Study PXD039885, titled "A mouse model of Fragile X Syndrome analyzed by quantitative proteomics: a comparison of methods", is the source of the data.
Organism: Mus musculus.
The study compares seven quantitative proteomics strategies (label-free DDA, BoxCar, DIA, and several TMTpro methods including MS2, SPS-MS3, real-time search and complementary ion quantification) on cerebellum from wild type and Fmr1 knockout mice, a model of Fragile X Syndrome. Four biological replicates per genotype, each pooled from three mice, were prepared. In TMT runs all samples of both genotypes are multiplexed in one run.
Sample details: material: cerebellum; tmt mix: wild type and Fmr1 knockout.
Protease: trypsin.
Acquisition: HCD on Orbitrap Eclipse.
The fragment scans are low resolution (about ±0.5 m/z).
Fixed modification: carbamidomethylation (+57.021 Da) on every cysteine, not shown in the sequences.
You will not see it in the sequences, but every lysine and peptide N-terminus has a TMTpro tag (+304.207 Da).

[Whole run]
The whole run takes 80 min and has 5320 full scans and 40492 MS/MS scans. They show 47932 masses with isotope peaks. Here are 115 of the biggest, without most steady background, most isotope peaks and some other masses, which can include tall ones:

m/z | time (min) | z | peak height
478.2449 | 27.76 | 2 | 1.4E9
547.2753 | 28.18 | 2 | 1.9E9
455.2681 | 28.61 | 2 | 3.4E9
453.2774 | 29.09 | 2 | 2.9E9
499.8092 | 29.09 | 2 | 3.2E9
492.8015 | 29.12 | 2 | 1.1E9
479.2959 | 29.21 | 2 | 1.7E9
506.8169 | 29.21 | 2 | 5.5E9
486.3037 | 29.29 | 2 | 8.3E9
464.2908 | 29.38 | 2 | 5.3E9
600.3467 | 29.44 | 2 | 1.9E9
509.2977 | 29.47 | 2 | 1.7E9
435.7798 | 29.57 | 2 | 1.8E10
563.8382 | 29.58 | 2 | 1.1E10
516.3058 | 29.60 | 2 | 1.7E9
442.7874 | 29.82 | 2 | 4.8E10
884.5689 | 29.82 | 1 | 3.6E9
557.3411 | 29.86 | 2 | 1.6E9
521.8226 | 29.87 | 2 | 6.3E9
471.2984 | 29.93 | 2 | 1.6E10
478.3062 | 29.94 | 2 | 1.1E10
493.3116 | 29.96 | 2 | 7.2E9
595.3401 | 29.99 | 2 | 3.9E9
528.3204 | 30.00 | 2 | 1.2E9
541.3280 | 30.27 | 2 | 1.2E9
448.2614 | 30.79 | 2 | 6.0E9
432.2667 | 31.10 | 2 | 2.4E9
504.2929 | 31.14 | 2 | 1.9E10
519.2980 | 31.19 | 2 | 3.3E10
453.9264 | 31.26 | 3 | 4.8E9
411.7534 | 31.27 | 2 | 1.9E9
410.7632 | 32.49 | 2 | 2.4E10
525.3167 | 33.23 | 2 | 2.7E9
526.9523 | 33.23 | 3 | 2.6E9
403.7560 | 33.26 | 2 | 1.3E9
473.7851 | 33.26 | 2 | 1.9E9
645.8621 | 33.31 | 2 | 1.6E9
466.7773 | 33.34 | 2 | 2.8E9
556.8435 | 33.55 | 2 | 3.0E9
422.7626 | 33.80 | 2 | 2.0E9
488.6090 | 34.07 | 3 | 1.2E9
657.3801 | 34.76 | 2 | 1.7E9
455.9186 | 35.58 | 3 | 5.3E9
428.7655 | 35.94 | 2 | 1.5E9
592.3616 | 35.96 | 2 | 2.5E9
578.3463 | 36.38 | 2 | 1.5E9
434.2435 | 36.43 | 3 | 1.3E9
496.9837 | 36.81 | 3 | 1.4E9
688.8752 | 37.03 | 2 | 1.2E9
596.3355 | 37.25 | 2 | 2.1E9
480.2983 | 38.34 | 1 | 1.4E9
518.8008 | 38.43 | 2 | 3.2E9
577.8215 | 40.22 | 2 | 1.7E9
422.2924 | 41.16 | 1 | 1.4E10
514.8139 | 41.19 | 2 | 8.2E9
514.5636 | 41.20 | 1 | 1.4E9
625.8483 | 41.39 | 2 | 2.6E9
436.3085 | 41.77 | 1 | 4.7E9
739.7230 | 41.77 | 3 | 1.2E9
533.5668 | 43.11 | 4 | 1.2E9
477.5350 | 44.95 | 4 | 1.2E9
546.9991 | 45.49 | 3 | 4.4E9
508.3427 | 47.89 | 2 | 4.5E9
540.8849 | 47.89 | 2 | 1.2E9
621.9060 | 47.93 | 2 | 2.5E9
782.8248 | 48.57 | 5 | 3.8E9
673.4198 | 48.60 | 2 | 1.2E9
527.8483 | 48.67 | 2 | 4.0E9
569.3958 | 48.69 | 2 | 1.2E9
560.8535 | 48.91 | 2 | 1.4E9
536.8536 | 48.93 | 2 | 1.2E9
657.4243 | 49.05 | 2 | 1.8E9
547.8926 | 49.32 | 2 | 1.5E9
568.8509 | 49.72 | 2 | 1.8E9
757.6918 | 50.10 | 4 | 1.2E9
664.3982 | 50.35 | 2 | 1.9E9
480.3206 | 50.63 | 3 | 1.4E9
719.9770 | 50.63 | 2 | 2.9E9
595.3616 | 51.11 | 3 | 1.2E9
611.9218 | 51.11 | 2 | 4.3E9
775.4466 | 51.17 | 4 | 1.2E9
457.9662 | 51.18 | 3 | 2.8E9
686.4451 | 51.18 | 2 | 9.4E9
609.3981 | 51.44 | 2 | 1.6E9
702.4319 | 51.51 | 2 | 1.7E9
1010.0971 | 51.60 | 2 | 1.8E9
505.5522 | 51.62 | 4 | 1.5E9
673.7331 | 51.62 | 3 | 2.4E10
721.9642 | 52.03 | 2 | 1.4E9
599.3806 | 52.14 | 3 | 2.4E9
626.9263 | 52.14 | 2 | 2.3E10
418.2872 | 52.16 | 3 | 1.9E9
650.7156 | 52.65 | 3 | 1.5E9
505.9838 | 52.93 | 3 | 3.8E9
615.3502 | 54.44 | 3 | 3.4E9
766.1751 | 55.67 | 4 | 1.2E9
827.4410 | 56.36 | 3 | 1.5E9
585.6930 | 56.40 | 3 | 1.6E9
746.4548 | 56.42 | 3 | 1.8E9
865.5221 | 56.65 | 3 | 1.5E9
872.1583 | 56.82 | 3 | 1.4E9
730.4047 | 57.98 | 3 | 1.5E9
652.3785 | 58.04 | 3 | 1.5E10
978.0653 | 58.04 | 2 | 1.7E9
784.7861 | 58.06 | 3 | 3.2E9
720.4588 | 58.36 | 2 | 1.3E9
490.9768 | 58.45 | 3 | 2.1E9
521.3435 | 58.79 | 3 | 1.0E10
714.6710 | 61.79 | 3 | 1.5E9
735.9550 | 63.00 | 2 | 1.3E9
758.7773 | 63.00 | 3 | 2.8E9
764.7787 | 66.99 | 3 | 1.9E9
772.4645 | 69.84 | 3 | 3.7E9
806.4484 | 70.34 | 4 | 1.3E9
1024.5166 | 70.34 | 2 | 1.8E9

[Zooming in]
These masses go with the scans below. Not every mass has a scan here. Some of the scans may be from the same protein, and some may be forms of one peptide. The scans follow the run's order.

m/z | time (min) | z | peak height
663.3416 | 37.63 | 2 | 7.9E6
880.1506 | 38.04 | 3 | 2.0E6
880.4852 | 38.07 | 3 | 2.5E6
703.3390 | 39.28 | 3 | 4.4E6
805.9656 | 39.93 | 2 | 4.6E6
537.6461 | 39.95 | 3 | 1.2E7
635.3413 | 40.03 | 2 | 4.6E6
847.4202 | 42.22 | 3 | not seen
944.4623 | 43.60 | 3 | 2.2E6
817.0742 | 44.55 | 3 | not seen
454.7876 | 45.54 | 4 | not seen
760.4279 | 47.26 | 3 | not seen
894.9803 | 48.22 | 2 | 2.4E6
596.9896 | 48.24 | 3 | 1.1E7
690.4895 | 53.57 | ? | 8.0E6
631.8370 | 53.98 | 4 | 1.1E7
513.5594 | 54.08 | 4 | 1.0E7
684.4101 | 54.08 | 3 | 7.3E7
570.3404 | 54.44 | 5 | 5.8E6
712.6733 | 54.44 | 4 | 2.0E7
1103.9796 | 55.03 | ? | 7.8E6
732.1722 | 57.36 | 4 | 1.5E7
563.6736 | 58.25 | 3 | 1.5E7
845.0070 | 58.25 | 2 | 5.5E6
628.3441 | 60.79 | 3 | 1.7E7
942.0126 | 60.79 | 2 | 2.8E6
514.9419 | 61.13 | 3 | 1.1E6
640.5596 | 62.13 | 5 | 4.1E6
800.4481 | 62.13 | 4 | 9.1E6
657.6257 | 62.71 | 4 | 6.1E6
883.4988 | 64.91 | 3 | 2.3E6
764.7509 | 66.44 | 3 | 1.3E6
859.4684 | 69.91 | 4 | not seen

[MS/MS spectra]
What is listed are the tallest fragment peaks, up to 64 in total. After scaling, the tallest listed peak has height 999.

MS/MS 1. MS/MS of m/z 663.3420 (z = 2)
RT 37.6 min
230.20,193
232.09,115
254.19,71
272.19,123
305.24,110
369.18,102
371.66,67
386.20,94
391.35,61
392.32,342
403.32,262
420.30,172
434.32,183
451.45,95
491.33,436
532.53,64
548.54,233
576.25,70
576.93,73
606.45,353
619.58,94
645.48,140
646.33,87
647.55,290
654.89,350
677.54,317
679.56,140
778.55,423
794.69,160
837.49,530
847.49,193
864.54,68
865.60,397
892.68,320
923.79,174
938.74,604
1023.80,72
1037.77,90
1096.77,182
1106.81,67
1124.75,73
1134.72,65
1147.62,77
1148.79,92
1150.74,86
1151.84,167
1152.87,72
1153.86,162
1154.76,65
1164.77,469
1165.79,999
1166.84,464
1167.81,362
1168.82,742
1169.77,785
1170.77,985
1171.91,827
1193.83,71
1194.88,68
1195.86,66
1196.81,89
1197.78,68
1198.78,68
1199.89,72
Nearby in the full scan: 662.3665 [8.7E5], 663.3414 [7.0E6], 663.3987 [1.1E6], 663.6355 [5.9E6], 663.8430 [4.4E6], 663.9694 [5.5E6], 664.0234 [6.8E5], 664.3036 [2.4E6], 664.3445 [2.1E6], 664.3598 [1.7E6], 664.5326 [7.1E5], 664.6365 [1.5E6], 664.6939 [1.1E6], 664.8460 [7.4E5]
Peak annotations:
y6 778.55
y7 892.68
b3 647.55
y3 403.32
b2 548.54
b1 434.32
b5 923.79
b7 1151.84
b4 794.69
y5 679.56
y2-NH3 272.19
a3 619.58
y3-NH3 386.20
b6 1037.77
b7 isotope 1152.87
b7-NH3 1134.72
y4 532.53
Candidates, best first:
- ENVFENNR (confident)
Source protein: MICAL-like protein 1 (Micall1, Q8BGT6)

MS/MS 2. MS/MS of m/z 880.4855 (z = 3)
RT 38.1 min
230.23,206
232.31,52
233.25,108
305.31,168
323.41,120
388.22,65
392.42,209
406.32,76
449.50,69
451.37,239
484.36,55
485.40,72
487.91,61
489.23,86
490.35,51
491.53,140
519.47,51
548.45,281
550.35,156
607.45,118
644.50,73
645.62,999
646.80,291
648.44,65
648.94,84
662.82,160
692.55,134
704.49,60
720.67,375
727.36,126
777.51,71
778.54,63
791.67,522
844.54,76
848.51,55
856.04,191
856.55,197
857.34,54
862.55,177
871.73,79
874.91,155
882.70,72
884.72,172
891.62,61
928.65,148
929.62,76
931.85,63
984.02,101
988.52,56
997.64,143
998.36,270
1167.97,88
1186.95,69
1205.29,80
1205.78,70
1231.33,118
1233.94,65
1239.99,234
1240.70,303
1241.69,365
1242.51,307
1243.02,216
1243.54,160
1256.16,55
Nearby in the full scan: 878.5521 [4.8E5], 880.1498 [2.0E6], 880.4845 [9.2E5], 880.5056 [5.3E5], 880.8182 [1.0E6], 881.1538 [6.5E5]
Peak annotations:
y3 645.62
b8++ 791.67
y3 isotope 646.80
y2 548.45
y1 451.37
b9++ 856.04
b10++ 884.72
b6++ 662.82
y6 928.65
b12++ 997.64
a2 491.53
b7++ 727.36
y3++ 323.41
y5 871.73
b1 406.32
y6 isotope 929.62
b4 777.51
b3 648.44
y11++ 931.85
b5 891.62
b2 519.47
Candidates, best first:
- TLEENKEEEGPEPPK as its M+1 isotope (confident)
Source protein: Peptidyl-prolyl cis-trans isomerase E (Ppie, Q9QZH3)

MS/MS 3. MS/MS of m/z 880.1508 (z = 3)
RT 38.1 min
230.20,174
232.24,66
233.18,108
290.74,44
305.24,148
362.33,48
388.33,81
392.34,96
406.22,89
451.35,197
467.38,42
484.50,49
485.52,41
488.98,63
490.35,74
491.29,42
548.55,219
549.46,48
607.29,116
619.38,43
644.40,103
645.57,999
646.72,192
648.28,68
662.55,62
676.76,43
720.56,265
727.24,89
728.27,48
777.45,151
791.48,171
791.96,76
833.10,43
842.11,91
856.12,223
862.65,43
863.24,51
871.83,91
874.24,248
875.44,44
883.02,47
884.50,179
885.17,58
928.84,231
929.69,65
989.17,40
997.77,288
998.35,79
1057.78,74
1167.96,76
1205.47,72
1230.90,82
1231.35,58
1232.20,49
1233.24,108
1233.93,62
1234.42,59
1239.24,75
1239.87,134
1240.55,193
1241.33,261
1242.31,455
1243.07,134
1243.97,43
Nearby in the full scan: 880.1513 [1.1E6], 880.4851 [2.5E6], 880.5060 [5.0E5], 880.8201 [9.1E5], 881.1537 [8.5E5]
Peak annotations:
y3 645.57
b12++ 997.77
y6 928.84
b9++ 856.12
y2 548.55
y1 451.35
y3 isotope 646.72
b10++ 884.50
b8++ 791.48
b4 777.45
y5 871.83
b7++ 727.24
b1 406.22
y7 1057.78
y6 isotope 929.69
b6++ 662.55
y2 isotope 549.46
Candidates, best first:
- TLEENKEEEGPEPPK (confident)
Source protein: Peptidyl-prolyl cis-trans isomerase E (Ppie, Q9QZH3)

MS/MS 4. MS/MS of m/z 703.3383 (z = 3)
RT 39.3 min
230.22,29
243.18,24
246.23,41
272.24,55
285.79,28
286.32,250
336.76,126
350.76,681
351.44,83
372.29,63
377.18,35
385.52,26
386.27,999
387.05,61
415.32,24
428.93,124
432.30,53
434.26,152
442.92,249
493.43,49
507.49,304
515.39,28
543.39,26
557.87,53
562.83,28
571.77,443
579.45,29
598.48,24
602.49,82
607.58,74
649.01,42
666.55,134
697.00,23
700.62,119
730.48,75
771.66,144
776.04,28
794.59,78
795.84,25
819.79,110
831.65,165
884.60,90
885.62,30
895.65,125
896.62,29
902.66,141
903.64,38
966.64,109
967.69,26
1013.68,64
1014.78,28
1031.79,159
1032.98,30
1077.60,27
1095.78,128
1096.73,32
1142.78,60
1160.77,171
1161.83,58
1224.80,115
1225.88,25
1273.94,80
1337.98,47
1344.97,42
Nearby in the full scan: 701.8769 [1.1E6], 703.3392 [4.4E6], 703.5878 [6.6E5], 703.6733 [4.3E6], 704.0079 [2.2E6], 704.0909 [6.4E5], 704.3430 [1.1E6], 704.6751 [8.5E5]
Peak annotations:
b4++ 386.27
b3++ 350.76
b7++ 571.77
b6++ 507.49
b2++ 286.32
b5++ 442.92
b4 771.66
y5 666.55
y9 1095.78
y7 895.65
b3 700.62
y10 1224.80
y8 966.64
b5 884.60
y6 794.59
b8++ 607.58
b6 1013.68
b7 1142.78
y11 1337.98
b9-H2O++ 649.01
y9 isotope 1096.73
b5 isotope 885.62
y4 579.45
y7 isotope 896.62
b6 isotope 1014.78
y10 isotope 1225.88
Candidates, best first:
- EHEALEEATQSM(+15.99)WAR (confident)
Source protein: Nesprin-1 (Syne1, Q6ZWR6)

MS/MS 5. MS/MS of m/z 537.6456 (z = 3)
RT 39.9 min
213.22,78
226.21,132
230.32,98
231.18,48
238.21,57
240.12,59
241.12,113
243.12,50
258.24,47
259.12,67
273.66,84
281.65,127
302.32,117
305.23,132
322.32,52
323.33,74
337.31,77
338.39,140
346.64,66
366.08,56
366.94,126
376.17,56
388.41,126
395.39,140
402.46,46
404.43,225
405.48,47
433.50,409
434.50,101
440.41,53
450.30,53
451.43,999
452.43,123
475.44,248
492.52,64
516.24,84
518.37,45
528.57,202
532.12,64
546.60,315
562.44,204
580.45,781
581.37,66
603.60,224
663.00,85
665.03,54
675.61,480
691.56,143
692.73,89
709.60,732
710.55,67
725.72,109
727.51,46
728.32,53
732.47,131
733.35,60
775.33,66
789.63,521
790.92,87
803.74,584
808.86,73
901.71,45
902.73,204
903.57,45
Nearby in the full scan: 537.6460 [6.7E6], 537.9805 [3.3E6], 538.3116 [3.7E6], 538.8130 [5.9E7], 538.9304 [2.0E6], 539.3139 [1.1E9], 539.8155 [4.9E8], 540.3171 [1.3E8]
Peak annotations:
y1 451.43
y2 580.45
y3 709.60
b5 789.63
y1-H2O 433.50
b2 475.44
b1 404.43
b3 603.60
b6 902.73
y2-H2O 562.44
y3-H2O 691.56
b5++ 395.39
b4 732.47
b4++ 366.94
y1 isotope 452.43
y1-H2O isotope 434.50
y3 isotope 710.55
y2 isotope 581.37
b4 isotope 733.35
y5++ 440.41
b1 isotope 405.48
b6 isotope 903.57
Candidates, best first:
- VAQEGLEEK (confident)
Source protein: Nesprin-1 (Syne1, Q6ZWR6)

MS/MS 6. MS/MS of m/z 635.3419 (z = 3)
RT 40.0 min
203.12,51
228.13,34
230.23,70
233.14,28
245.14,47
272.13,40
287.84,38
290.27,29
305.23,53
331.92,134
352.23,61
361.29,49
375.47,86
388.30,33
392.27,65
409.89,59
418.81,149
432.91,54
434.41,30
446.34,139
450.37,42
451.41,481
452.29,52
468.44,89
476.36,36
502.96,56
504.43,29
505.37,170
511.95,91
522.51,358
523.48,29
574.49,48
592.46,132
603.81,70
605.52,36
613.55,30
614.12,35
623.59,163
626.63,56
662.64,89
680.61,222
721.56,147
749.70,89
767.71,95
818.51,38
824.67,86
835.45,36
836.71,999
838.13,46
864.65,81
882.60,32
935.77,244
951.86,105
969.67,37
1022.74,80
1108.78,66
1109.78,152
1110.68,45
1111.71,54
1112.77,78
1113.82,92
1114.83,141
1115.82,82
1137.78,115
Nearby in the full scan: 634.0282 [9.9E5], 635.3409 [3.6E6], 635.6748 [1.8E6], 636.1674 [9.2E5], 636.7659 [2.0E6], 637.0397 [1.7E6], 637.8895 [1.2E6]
Peak annotations:
b5 836.71
y1 451.41
y2 522.51
b6 935.77
y4 680.61
b2 505.37
y3 623.59
b4 721.56
b3 or y9++ 592.46
b8 1137.78
y5 767.71
b7++ 511.95
y4-H2O 662.64
b6++ 468.44
y5-H2O 749.70
y6-H2O 864.65
b7 1022.74
b1 392.27
y1 isotope 452.29
b3-H2O 574.49
b5-H2O 818.51
y7 969.67
y3-H2O 605.52
y6 882.60
y2 isotope 523.48
Candidates, best first:
- SLSEDVSDSGTAK (confident)
Source protein: Histone-lysine N-methyltransferase, H3 lysine-36 specific (Nsd1, O88491)

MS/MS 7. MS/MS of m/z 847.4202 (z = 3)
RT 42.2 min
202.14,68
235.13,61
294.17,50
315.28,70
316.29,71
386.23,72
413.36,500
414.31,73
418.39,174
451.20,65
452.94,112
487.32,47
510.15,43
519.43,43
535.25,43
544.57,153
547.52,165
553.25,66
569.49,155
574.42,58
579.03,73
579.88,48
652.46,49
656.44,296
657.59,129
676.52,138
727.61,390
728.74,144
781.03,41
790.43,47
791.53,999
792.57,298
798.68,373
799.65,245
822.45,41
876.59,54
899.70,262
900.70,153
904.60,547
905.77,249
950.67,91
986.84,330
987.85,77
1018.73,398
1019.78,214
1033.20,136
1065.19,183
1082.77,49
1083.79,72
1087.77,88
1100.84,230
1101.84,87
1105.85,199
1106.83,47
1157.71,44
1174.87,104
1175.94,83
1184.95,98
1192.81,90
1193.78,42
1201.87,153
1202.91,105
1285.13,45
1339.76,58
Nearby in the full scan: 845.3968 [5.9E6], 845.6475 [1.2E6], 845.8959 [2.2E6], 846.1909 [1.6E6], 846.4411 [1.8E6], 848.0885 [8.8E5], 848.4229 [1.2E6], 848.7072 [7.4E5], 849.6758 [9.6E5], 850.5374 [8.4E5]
Peak annotations:
b4 791.53
b5 904.60
y4 413.36
b6 1018.73
y7 727.61
y8 798.68
b16++ or y10 986.84
b4 isotope 792.57
y6 656.44
y9 899.70
b5 isotope 905.77
y8 isotope 799.65
y11 1100.84
b6 isotope 1019.78
b7 1105.85
b1 418.39
b2 547.52
y5 569.49
y9 isotope 900.70
y12 1201.87
y7 isotope 728.74
b3 676.52
y6 isotope 657.59
b5++ 452.94
y12 isotope 1202.91
b8-H2O 1174.87
b8 1192.81
b7-H2O 1087.77
y11 isotope 1101.84
b8-H2O isotope 1175.94
y4 isotope 414.31
y11-NH3 1083.79
y3 316.29
b9 1339.76
y11-H2O 1082.77
b7 isotope 1106.83
a2 519.43
b8 isotope 1193.78
Candidates, best first:
- LEEDINSSM(+15.99)TNSTAASRPPVT (confident)
Source protein: Poly(rC)-binding protein 1 (Pcbp1, P60335)

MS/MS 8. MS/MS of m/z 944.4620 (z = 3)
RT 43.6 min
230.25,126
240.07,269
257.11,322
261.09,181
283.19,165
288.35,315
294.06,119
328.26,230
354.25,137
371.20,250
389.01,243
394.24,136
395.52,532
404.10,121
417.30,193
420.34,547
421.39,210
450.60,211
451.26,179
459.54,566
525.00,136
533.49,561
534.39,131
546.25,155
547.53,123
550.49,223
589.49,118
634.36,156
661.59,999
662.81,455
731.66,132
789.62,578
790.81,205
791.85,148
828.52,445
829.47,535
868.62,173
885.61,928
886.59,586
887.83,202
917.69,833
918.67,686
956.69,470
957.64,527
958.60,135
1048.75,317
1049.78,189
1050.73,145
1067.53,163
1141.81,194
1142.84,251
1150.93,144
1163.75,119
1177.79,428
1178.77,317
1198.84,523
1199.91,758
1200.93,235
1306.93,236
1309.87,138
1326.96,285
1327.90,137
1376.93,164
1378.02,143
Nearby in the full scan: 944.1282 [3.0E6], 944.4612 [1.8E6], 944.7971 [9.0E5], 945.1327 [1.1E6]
Peak annotations:
b3 661.59
y8 885.61
y8 isotope 886.59
b2 533.49
b1 420.34
y18++ 957.64
y12 1198.84
y9 956.69
y7 828.52
y2 288.35
y13 1326.96
b8 1306.93
b1 isotope 421.39
y11 1141.81
y3 417.30
y8-NH3 868.62
y13 isotope 1327.90
y6 731.66
b2 isotope 534.39
Candidates, best first:
- DLQEQMEQAQQGGQAGPGQEELR (probable)
Source protein: Nesprin-1 (Syne1, Q6ZWR6)

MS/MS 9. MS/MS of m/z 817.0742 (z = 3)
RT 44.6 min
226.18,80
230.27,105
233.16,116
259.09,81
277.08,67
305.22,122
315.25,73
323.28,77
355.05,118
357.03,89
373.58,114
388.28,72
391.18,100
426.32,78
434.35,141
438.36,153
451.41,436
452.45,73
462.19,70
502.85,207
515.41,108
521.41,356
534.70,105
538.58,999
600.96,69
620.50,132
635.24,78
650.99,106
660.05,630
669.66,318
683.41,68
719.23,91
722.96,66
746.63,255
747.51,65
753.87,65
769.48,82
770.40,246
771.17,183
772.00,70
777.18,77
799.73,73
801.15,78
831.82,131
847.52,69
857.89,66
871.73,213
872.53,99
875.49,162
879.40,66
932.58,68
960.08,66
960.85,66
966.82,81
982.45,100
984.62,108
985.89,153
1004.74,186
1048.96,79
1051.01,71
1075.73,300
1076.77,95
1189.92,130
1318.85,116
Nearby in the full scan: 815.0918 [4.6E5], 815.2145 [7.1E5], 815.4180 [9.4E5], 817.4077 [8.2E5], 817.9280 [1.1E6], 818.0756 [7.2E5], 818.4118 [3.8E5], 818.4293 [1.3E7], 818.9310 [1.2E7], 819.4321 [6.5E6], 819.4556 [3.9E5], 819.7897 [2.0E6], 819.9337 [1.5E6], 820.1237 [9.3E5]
Peak annotations:
y2 538.58
b9++ 660.05
y1 451.41
b2 521.41
y3 669.66
b7 1075.73
b4 746.63
y4 770.40
y5 871.73
b6 1004.74
b5 875.49
b1 434.35
b12-H2O++ 831.82
b8 1189.92
b9 1318.85
y6 984.62
b9-H2O++ 650.99
y5 isotope 872.53
b7 isotope 1076.77
y6-H2O 966.82
y1 isotope 452.45
b4 isotope 747.51
Candidates, best first:
- ESPQEEANEM(+15.99)LTTMSK (confident)
Source protein: Nesprin-1 (Syne1, Q6ZWR6)

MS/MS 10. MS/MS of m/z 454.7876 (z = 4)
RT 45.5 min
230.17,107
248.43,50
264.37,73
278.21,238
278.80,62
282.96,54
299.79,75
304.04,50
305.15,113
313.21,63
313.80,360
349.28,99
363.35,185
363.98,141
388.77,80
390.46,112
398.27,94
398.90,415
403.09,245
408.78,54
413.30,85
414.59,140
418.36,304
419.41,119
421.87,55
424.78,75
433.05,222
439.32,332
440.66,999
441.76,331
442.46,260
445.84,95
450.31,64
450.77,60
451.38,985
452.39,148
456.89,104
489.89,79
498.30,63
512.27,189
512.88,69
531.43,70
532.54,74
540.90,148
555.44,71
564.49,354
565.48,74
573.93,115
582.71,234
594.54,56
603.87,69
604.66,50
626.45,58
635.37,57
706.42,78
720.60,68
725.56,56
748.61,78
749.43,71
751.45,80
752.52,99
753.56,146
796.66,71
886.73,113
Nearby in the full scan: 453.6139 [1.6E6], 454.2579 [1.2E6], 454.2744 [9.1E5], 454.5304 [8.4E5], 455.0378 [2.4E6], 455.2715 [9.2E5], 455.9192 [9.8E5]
Peak annotations:
y1 451.38
b5++ 398.90
b3++ 313.80
y2 564.49
b1 418.36
b2++ 278.21
b7++ 512.27
b4++ 363.35
y1 isotope 452.39
b8++ 540.90
b1 isotope 419.41
y2 isotope 565.48
b2 555.44
b5 796.66
b3 626.45
y3 635.37
b4 725.56
Candidates, best first:
- IHAVANIGTALK (confident)
Source protein: Nesprin-1 (Syne1, Q6ZWR6)

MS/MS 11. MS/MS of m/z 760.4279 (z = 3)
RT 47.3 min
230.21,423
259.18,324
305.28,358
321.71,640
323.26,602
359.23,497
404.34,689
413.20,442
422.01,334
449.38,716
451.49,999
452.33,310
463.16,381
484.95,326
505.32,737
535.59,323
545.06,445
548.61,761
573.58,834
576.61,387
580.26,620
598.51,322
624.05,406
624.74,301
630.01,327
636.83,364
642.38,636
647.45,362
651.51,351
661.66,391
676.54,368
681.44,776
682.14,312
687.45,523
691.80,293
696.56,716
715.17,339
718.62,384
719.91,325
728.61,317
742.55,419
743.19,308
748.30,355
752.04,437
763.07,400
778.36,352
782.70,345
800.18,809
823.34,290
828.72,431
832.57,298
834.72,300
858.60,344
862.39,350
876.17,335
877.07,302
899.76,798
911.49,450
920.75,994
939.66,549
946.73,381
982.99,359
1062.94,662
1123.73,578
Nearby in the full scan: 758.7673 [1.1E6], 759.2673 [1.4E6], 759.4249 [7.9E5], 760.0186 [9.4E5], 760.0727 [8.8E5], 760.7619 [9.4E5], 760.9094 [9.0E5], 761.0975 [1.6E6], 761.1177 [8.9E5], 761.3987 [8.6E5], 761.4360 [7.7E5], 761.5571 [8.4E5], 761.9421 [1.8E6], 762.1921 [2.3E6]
Peak annotations:
y1 451.49
y6 920.75
b7++ 573.58
y2 548.61
b2 505.32
b6++ 545.06
b8++ 630.01
y1 isotope 452.33
b12++ 823.34
Candidates, best first:
- SLHPWYGITPTSSPK (likely)
Source protein: MICAL-like protein 1 (Micall1, Q8BGT6), if the peptide is right

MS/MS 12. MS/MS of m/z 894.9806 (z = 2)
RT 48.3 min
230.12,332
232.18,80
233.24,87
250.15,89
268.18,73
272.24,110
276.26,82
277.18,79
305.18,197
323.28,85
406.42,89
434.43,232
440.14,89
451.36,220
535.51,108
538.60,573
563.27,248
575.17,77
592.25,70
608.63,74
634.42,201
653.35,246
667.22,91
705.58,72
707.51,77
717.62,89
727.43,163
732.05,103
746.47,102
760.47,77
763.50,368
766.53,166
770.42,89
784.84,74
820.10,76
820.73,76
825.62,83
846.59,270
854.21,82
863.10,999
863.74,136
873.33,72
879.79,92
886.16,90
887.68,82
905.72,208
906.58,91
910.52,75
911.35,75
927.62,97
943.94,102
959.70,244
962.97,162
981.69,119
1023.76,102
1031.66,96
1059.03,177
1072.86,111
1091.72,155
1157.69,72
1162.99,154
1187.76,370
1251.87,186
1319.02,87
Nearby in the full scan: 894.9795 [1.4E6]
Peak annotations:
y2 538.60
b4 763.50
b2 563.27
y3 653.35
b1 or y1-NH3 434.43
y1 451.36
b3 634.42
b8 1251.87
y4 766.53
a2 535.51
b6 1023.76
y5 879.79
parent-H2O++ 886.16
a1 406.42
b5 910.52
Candidates, best first:
- EEAEM(+15.99)ILDSK (confident)
Source protein: Nesprin-1 (Syne1, Q6ZWR6)

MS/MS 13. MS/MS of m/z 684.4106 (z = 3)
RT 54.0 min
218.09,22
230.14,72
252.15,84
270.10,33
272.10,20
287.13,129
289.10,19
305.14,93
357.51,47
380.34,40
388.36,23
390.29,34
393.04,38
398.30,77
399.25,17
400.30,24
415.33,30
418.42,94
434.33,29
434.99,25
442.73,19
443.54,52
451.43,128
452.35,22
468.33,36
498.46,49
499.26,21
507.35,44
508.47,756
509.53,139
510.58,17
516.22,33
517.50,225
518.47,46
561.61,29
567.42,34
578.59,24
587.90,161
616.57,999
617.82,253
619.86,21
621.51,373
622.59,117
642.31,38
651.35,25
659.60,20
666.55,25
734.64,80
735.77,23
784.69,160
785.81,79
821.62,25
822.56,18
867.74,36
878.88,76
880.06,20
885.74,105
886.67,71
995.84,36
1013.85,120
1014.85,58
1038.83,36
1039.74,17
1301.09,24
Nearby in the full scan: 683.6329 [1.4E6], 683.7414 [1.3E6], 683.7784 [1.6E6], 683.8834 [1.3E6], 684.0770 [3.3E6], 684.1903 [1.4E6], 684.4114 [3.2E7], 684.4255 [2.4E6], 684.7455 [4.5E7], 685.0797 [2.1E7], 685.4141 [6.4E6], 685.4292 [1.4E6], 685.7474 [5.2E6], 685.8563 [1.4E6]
Peak annotations:
b3 616.57
y2 508.47
y3 621.51
b2 517.50
b5 784.69
y2 isotope 509.53
y1 451.43
b7 1013.85
y3 isotope 622.59
b6 885.74
b1 418.42
y4 734.64
b5 isotope 785.81
b6 isotope 886.67
b7 isotope 1014.85
b7-H2O++ 498.46
b2 isotope 518.47
b7++ 507.35
y7 1038.83
b6-H2O 867.74
b7-H2O 995.84
y5 821.62
b8-H2O++ 578.59
y4 isotope 735.77
y1 isotope 452.35
b10++ 659.60
y7 isotope 1039.74
Candidates, best first:
- LVVPATQCGSLIGK (confident)
Source protein: Poly(rC)-binding protein 1 (Pcbp1, P60335)

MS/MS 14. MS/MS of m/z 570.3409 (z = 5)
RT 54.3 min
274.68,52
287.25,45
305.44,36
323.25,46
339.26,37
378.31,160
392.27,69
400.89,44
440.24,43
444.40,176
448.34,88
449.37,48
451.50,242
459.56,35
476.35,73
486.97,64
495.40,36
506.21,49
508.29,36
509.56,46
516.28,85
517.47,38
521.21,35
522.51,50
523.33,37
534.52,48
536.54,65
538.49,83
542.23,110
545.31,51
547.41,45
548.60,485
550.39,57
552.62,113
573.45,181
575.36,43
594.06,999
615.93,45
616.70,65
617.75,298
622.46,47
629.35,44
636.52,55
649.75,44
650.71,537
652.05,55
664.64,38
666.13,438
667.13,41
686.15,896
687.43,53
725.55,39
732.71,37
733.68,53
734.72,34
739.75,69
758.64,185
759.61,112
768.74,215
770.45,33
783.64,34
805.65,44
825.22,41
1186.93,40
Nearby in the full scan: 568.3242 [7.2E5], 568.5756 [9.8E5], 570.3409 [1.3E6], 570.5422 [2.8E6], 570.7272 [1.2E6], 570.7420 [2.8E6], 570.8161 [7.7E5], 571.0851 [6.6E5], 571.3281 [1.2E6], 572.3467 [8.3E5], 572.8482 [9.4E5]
Peak annotations:
b8++ 594.06
b10++ 686.15
b9++ 650.71
y2 548.60
y10++ 666.13
y9++ 617.75
y1 451.50
y4 758.64
y10+++ 444.40
y5++ 448.34
y11++ 739.75
b8 1186.93
b4-NH3 783.64
Candidates, best first:
- RPLEATVDLAFPPGALHPLPK (confident)
Source protein: Muscleblind-like protein 2 (Mbnl2, Q8C181)

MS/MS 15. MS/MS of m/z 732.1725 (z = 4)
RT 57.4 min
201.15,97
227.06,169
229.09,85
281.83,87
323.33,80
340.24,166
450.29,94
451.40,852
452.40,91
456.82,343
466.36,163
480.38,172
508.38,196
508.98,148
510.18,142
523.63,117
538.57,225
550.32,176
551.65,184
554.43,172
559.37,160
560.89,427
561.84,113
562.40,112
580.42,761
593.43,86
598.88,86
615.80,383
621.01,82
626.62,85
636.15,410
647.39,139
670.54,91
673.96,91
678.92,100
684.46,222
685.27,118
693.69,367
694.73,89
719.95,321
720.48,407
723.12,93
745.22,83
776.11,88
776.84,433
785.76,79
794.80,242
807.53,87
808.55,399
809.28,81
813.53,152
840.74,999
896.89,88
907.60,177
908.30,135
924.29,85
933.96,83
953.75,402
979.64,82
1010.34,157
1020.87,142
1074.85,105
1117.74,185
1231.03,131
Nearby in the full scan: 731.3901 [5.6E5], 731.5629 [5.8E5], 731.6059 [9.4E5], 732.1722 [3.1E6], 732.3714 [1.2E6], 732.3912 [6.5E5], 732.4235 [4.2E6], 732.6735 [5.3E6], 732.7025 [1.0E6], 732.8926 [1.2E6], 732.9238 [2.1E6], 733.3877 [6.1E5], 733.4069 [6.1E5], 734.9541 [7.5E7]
Peak annotations:
b13++ 840.74
y1 451.40
y2 580.42
b12++ 776.84
b13+++ 560.89
b15+++ 636.15
b15++ 953.75
y4 808.55
b9++ 615.80
y3 693.69
b10+++ 456.82
b11++ 719.95
b10++ 684.46
b8 1117.74
y5 907.60
b6++ 466.36
b8++ or b3-NH3 559.37
b16++ 1010.34
b4 647.39
y2-H2O 562.40
y1 isotope 452.40
y3 isotope 694.73
Candidates, best first:
- TGLAFHSVIHAIQPELVDLEK (confident)
Source protein: Nesprin-1 (Syne1, Q6ZWR6)

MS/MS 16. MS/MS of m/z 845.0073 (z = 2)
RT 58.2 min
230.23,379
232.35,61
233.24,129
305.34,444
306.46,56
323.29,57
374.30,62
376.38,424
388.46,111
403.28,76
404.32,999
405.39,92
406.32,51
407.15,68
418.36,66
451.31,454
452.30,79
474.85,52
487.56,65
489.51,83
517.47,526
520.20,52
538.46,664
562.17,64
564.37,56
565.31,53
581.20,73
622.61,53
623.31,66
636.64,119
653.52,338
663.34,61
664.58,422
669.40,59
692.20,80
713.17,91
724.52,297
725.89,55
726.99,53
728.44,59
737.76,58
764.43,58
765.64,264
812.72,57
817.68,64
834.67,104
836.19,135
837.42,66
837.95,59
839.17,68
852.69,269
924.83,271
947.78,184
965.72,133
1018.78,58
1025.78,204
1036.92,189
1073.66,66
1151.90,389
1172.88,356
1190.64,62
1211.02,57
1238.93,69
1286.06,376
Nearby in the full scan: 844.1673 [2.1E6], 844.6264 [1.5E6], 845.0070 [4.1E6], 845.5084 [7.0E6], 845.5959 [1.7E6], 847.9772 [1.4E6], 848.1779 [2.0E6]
Peak annotations:
b1 404.32
y2 538.46
b2 517.47
y1 451.31
a1 376.38
b3 664.58
b8 1151.90
y9 1286.06
y8 1172.88
y3 653.52
y4 724.52
y6 924.83
b5 852.69
b4 765.64
y7 1025.78
b7 1036.92
b6-H2O 947.78
parent-H2O++ 836.19
b6 965.72
a3 636.64
b5-H2O 834.67
b1 isotope 405.39
a2 489.51
y1 isotope 452.30
b9 1238.93
a4 737.76
b7-H2O 1018.78
Candidates, best first:
- VLFTSLADSK (confident)
Source protein: Nesprin-1 (Syne1, Q6ZWR6)

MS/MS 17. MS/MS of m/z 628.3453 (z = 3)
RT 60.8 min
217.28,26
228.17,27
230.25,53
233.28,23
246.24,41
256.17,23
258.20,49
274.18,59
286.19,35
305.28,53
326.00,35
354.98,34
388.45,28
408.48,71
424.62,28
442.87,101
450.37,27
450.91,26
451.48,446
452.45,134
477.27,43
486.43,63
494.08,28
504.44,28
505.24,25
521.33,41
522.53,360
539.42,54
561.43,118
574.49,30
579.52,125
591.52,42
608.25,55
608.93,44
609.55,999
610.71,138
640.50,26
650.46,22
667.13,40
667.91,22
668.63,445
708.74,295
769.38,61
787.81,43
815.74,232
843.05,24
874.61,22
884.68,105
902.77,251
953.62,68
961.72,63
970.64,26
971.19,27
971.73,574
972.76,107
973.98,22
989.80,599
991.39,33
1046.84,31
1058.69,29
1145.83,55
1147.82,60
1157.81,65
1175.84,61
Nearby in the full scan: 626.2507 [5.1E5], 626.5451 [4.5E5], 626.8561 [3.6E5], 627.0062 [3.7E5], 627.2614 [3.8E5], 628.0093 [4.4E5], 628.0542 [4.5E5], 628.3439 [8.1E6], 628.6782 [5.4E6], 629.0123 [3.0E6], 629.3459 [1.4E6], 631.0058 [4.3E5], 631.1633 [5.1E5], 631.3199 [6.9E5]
Peak annotations:
y3 609.55
b6 989.80
b6-H2O 971.73
y1 451.48
b3 668.63
y2 522.53
y4 708.74
b5 902.77
b4 815.74
y3 isotope 610.71
b7-H2O++ 579.52
b6-H2O isotope 972.76
b5-H2O 884.68
b5-H2O++ 442.87
b7-H2O 1157.81
b7 1175.84
b2 539.42
a1 424.62
Candidates, best first:
- FSEFSSWVSAK (confident)
Source protein: Nesprin-1 (Syne1, Q6ZWR6)

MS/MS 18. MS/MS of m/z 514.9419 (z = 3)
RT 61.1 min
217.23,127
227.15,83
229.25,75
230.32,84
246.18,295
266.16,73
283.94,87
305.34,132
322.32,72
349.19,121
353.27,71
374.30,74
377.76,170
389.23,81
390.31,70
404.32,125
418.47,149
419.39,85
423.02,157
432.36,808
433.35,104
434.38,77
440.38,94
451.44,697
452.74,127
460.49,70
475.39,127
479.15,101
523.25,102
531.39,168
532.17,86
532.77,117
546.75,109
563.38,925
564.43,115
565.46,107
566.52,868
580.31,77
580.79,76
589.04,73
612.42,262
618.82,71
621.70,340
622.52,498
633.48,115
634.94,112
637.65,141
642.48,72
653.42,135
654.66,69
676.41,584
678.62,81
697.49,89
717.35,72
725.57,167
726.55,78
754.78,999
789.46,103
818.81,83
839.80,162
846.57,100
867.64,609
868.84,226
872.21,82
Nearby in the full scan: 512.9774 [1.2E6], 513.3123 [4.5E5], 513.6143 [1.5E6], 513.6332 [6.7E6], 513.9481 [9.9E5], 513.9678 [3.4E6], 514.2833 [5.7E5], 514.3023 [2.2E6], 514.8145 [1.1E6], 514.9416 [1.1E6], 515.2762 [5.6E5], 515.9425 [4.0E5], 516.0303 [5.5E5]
Peak annotations:
b4 754.78
y5 563.38
b2 566.52
y4 432.36
b5 867.64
y6 676.41
y2 246.18
y5 isotope 564.43
y10++ 546.75
y4 isotope 433.35
y7 789.46
y8 846.57
b3 697.49
y2-NH3 229.25
Candidates, best first:
- FNMGLLMGEAR (confident)
Source protein: Glutamine--tRNA ligase (Qars1, Q8BML9)

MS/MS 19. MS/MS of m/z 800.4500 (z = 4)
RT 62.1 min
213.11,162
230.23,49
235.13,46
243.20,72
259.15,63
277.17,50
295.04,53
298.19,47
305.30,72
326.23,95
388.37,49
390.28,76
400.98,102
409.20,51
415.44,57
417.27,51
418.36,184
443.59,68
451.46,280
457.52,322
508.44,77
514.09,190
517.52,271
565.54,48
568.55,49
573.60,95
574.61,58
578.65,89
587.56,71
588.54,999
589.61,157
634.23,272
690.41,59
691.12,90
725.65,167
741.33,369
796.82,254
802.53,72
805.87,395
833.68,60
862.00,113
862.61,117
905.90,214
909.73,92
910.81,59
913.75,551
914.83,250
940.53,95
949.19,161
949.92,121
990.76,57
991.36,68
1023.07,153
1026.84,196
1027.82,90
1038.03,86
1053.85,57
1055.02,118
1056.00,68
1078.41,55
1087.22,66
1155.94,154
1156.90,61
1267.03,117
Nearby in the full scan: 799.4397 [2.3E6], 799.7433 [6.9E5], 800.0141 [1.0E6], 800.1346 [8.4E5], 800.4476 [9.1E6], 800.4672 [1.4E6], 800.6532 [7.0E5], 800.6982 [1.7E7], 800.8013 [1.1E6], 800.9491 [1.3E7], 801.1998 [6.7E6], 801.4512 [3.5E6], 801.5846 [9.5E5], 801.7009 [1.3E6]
Peak annotations:
y2 or b3 588.54
b6 913.75
y11++ 805.87
y10++ 741.33
b6++ 457.52
y1 451.46
y8++ 634.23
b2 517.52
b6 isotope 914.83
y13++ 905.90
b7 1026.84
b7++ 514.09
b1 418.36
y3 725.65
y14++ 949.19
b8 1155.94
y8 1267.03
y12++ 862.00
b5++ 400.98
y5 909.73
b7 isotope 1027.82
b8++ 578.65
y16++ 1087.22
b8 isotope 1156.90
y16-H2O++ 1078.41
Candidates, best first:
- LVAPDLLEM(+15.99)SSLETITQQLAHHK (confident)
Source protein: Nesprin-1 (Syne1, Q6ZWR6)

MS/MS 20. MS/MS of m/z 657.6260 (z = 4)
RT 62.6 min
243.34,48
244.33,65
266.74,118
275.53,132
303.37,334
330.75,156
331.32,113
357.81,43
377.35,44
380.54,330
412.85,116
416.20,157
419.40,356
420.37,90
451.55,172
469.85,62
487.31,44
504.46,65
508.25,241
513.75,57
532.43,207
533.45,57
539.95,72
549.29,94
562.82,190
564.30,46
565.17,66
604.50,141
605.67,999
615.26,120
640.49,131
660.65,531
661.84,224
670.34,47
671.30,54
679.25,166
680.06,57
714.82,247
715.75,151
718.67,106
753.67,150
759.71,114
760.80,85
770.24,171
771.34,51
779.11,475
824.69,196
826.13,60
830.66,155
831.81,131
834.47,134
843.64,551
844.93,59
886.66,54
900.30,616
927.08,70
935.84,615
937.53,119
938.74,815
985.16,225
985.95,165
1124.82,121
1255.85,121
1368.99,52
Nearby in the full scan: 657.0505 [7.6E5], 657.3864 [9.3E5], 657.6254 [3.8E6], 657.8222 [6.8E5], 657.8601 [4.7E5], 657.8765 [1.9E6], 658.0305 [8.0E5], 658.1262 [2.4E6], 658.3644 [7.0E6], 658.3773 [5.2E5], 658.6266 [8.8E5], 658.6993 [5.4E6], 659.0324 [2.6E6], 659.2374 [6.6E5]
Peak annotations:
b3 660.65
b1 419.40
b4++ 380.54
y13++ 714.82
b3 isotope 661.84
b2 532.43
y8++ 451.55
y12++ 679.25
b5 830.66
y11++ 615.26
b2++ 266.74
b4 759.71
y2 331.32
b1 isotope 420.37
a2 504.46
y4++ 244.33
b2 isotope 533.45
y10++ 564.30
y4 487.31
Candidates, best first:
- NLQVALEQAQTILTSPEVGRR (confident)
Source protein: Nesprin-1 (Syne1, Q6ZWR6)

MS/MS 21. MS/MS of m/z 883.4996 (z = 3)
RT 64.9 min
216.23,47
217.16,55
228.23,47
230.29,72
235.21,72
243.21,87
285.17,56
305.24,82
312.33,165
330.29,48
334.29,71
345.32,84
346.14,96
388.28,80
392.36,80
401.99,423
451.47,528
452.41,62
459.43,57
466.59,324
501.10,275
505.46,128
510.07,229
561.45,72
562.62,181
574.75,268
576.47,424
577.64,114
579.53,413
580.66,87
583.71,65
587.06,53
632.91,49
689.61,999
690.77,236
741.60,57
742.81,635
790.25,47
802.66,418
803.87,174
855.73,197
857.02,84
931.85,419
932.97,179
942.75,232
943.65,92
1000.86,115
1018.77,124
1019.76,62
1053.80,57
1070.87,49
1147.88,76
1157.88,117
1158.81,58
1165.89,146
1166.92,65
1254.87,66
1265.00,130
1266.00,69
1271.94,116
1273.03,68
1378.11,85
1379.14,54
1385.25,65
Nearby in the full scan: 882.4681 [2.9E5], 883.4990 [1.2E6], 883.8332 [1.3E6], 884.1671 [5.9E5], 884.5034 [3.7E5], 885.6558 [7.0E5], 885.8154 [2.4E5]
Peak annotations:
b4 or b10++ 689.61
y10++ 742.81
y1 451.47
b3 576.47
b5++ 401.99
b6 931.85
b5 802.66
y2 579.53
b6++ 466.59
y5 942.75
b7++ 510.07
y4 855.73
y2-NH3 562.62
b6 isotope 932.97
b8 1165.89
b9 1265.00
b2 505.46
b7 1018.77
y7 1157.88
y8 1271.94
b7-H2O 1000.86
b3 isotope 577.64
y5 isotope 943.65
y2 isotope 580.66
b10 1378.11
b1 392.36
b8-H2O 1147.88
b9 isotope 1266.00
y8 isotope 1273.03
y8-NH3 1254.87
b8 isotope 1166.92
b7 isotope 1019.76
y1 isotope 452.41
y7 isotope 1158.81
y6-NH3 1053.80
b10 isotope 1379.14
y6 1070.87
b12++ 790.25
Candidates, best first:
- SLAILESM(+15.99)VLNSQSLYQK (confident)
Source protein: Engulfment and cell motility protein 2 (Elmo2, Q8BHL5)

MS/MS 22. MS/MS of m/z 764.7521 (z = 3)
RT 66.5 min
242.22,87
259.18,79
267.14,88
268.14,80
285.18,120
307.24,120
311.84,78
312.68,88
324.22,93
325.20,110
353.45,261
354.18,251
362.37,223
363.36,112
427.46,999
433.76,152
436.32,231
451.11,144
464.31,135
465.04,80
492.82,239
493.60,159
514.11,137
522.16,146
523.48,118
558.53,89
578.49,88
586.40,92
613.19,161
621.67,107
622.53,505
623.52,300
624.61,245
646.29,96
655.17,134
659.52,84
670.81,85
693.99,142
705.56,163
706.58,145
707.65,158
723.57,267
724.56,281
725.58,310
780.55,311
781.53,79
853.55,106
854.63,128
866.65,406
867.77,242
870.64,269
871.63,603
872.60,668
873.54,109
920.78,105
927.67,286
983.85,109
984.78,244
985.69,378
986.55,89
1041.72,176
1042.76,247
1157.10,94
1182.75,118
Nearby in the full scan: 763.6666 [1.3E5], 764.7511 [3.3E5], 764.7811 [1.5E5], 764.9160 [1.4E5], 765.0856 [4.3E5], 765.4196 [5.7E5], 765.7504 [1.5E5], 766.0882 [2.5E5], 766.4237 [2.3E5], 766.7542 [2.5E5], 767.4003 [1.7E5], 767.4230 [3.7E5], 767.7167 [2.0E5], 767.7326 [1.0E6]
Peak annotations: none
Candidates, best first: no peptide assigned

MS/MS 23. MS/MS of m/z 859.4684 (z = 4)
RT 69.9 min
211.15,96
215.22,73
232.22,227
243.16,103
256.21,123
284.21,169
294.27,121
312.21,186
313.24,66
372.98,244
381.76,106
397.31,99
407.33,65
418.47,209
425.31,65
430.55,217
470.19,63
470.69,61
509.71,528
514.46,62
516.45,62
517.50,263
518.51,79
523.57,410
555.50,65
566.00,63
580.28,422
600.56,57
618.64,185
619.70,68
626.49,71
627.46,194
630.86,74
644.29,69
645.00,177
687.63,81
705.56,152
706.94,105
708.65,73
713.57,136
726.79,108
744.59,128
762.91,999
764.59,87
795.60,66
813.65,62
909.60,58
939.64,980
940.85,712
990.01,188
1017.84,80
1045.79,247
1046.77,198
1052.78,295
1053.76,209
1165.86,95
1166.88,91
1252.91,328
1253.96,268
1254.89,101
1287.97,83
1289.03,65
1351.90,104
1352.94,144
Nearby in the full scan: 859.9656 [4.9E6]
Peak annotations:
b5 762.91
y9 939.64
b8++ 580.28
b7++ 523.57
y12 1252.91
y10 1052.78
y12 isotope 1253.96
b2 517.50
b7 1045.79
y2 232.22
y10 isotope 1053.76
y4 or b1 418.47
b7 isotope 1046.77
y19++ 990.01
b3 618.64
b4 705.56
b23-H2O++ 1352.94
y7 713.57
b5-H2O 744.59
y13 1351.90
y11 1165.86
b9 1287.97
b4-H2O 687.63
a7 1017.84
b2 isotope 518.51
y2-NH3 215.22
y6 626.49
b3 isotope 619.70
y5 555.50
y9++ 470.69
b3-H2O 600.56
Candidates, best first:
- LVTSGPWLEVAPITLSDVSIIPESAHADGR (confident)
Source protein: Tectonin beta-propeller repeat-containing protein 1 (Tecpr1, Q80VP0)

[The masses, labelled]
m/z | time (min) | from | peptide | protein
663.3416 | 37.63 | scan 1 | ENVFENNR | Micall1
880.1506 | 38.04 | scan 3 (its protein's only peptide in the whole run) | TLEENKEEEGPEPPK | Ppie (rests on one peptide)
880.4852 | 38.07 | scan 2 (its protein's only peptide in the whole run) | TLEENKEEEGPEPPK as its M+1 isotope | Ppie (rests on one peptide)
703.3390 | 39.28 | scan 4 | EHEALEEATQSM(+15.99)WAR | Syne1
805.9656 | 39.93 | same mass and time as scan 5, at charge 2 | VAQEGLEEK | Syne1
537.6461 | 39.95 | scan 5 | VAQEGLEEK | Syne1
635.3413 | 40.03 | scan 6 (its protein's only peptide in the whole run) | SLSEDVSDSGTAK | Nsd1 (rests on one peptide)
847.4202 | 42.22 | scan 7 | LEEDINSSM(+15.99)TNSTAASRPPVT | Pcbp1
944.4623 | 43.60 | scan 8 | DLQEQMEQAQQGGQAGPGQEELR | Syne1
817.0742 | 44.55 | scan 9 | ESPQEEANEM(+15.99)LTTMSK | Syne1
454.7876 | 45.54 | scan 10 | IHAVANIGTALK | Syne1
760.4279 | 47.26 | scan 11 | SLHPWYGITPTSSPK (uncertain) | Micall1, if the peptide is right
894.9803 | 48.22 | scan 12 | EEAEM(+15.99)ILDSK | Syne1
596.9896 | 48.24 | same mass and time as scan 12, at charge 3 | EEAEM(+15.99)ILDSK | Syne1
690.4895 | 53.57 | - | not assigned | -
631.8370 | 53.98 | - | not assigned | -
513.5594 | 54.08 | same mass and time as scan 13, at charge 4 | LVVPATQCGSLIGK | Pcbp1
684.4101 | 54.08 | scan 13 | LVVPATQCGSLIGK | Pcbp1
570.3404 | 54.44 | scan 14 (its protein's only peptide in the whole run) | RPLEATVDLAFPPGALHPLPK | Mbnl2 (rests on one peptide)
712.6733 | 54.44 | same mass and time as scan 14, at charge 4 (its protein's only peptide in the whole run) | RPLEATVDLAFPPGALHPLPK | Mbnl2 (rests on one peptide)
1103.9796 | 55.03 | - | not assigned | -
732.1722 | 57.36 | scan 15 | TGLAFHSVIHAIQPELVDLEK | Syne1
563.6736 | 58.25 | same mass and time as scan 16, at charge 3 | VLFTSLADSK | Syne1
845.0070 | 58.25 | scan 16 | VLFTSLADSK | Syne1
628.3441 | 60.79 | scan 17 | FSEFSSWVSAK | Syne1
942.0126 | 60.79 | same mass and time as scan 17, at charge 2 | FSEFSSWVSAK | Syne1
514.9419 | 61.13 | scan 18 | FNMGLLMGEAR | Qars1
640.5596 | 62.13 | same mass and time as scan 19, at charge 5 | LVAPDLLEM(+15.99)SSLETITQQLAHHK | Syne1
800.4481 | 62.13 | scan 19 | LVAPDLLEM(+15.99)SSLETITQQLAHHK | Syne1
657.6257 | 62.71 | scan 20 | NLQVALEQAQTILTSPEVGRR | Syne1
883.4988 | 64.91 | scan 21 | SLAILESM(+15.99)VLNSQSLYQK | Elmo2
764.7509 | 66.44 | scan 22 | not assigned | -
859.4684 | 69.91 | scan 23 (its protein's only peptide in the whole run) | LVTSGPWLEVAPITLSDVSIIPESAHADGR | Tecpr1 (rests on one peptide)

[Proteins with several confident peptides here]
- Scans 4, 5, 8, 9, 10, 12, 15, 16, 17, 19 and 20: 11 peptides of Nesprin-1 (Syne1, Q6ZWR6). These scans cover residues 86-97, 209-229, 776-791, 945-953, 1133-1143, 1257-1266, 1291-1313, 2623-2637, 3943-3965, 5641-5661 and 6498-6507 of its 8799 residues.
- Scans 7 and 13: 2 peptides of Poly(rC)-binding protein 1 (Pcbp1, P60335). These scans cover residues 79-99 and 102-115 of its 356 residues.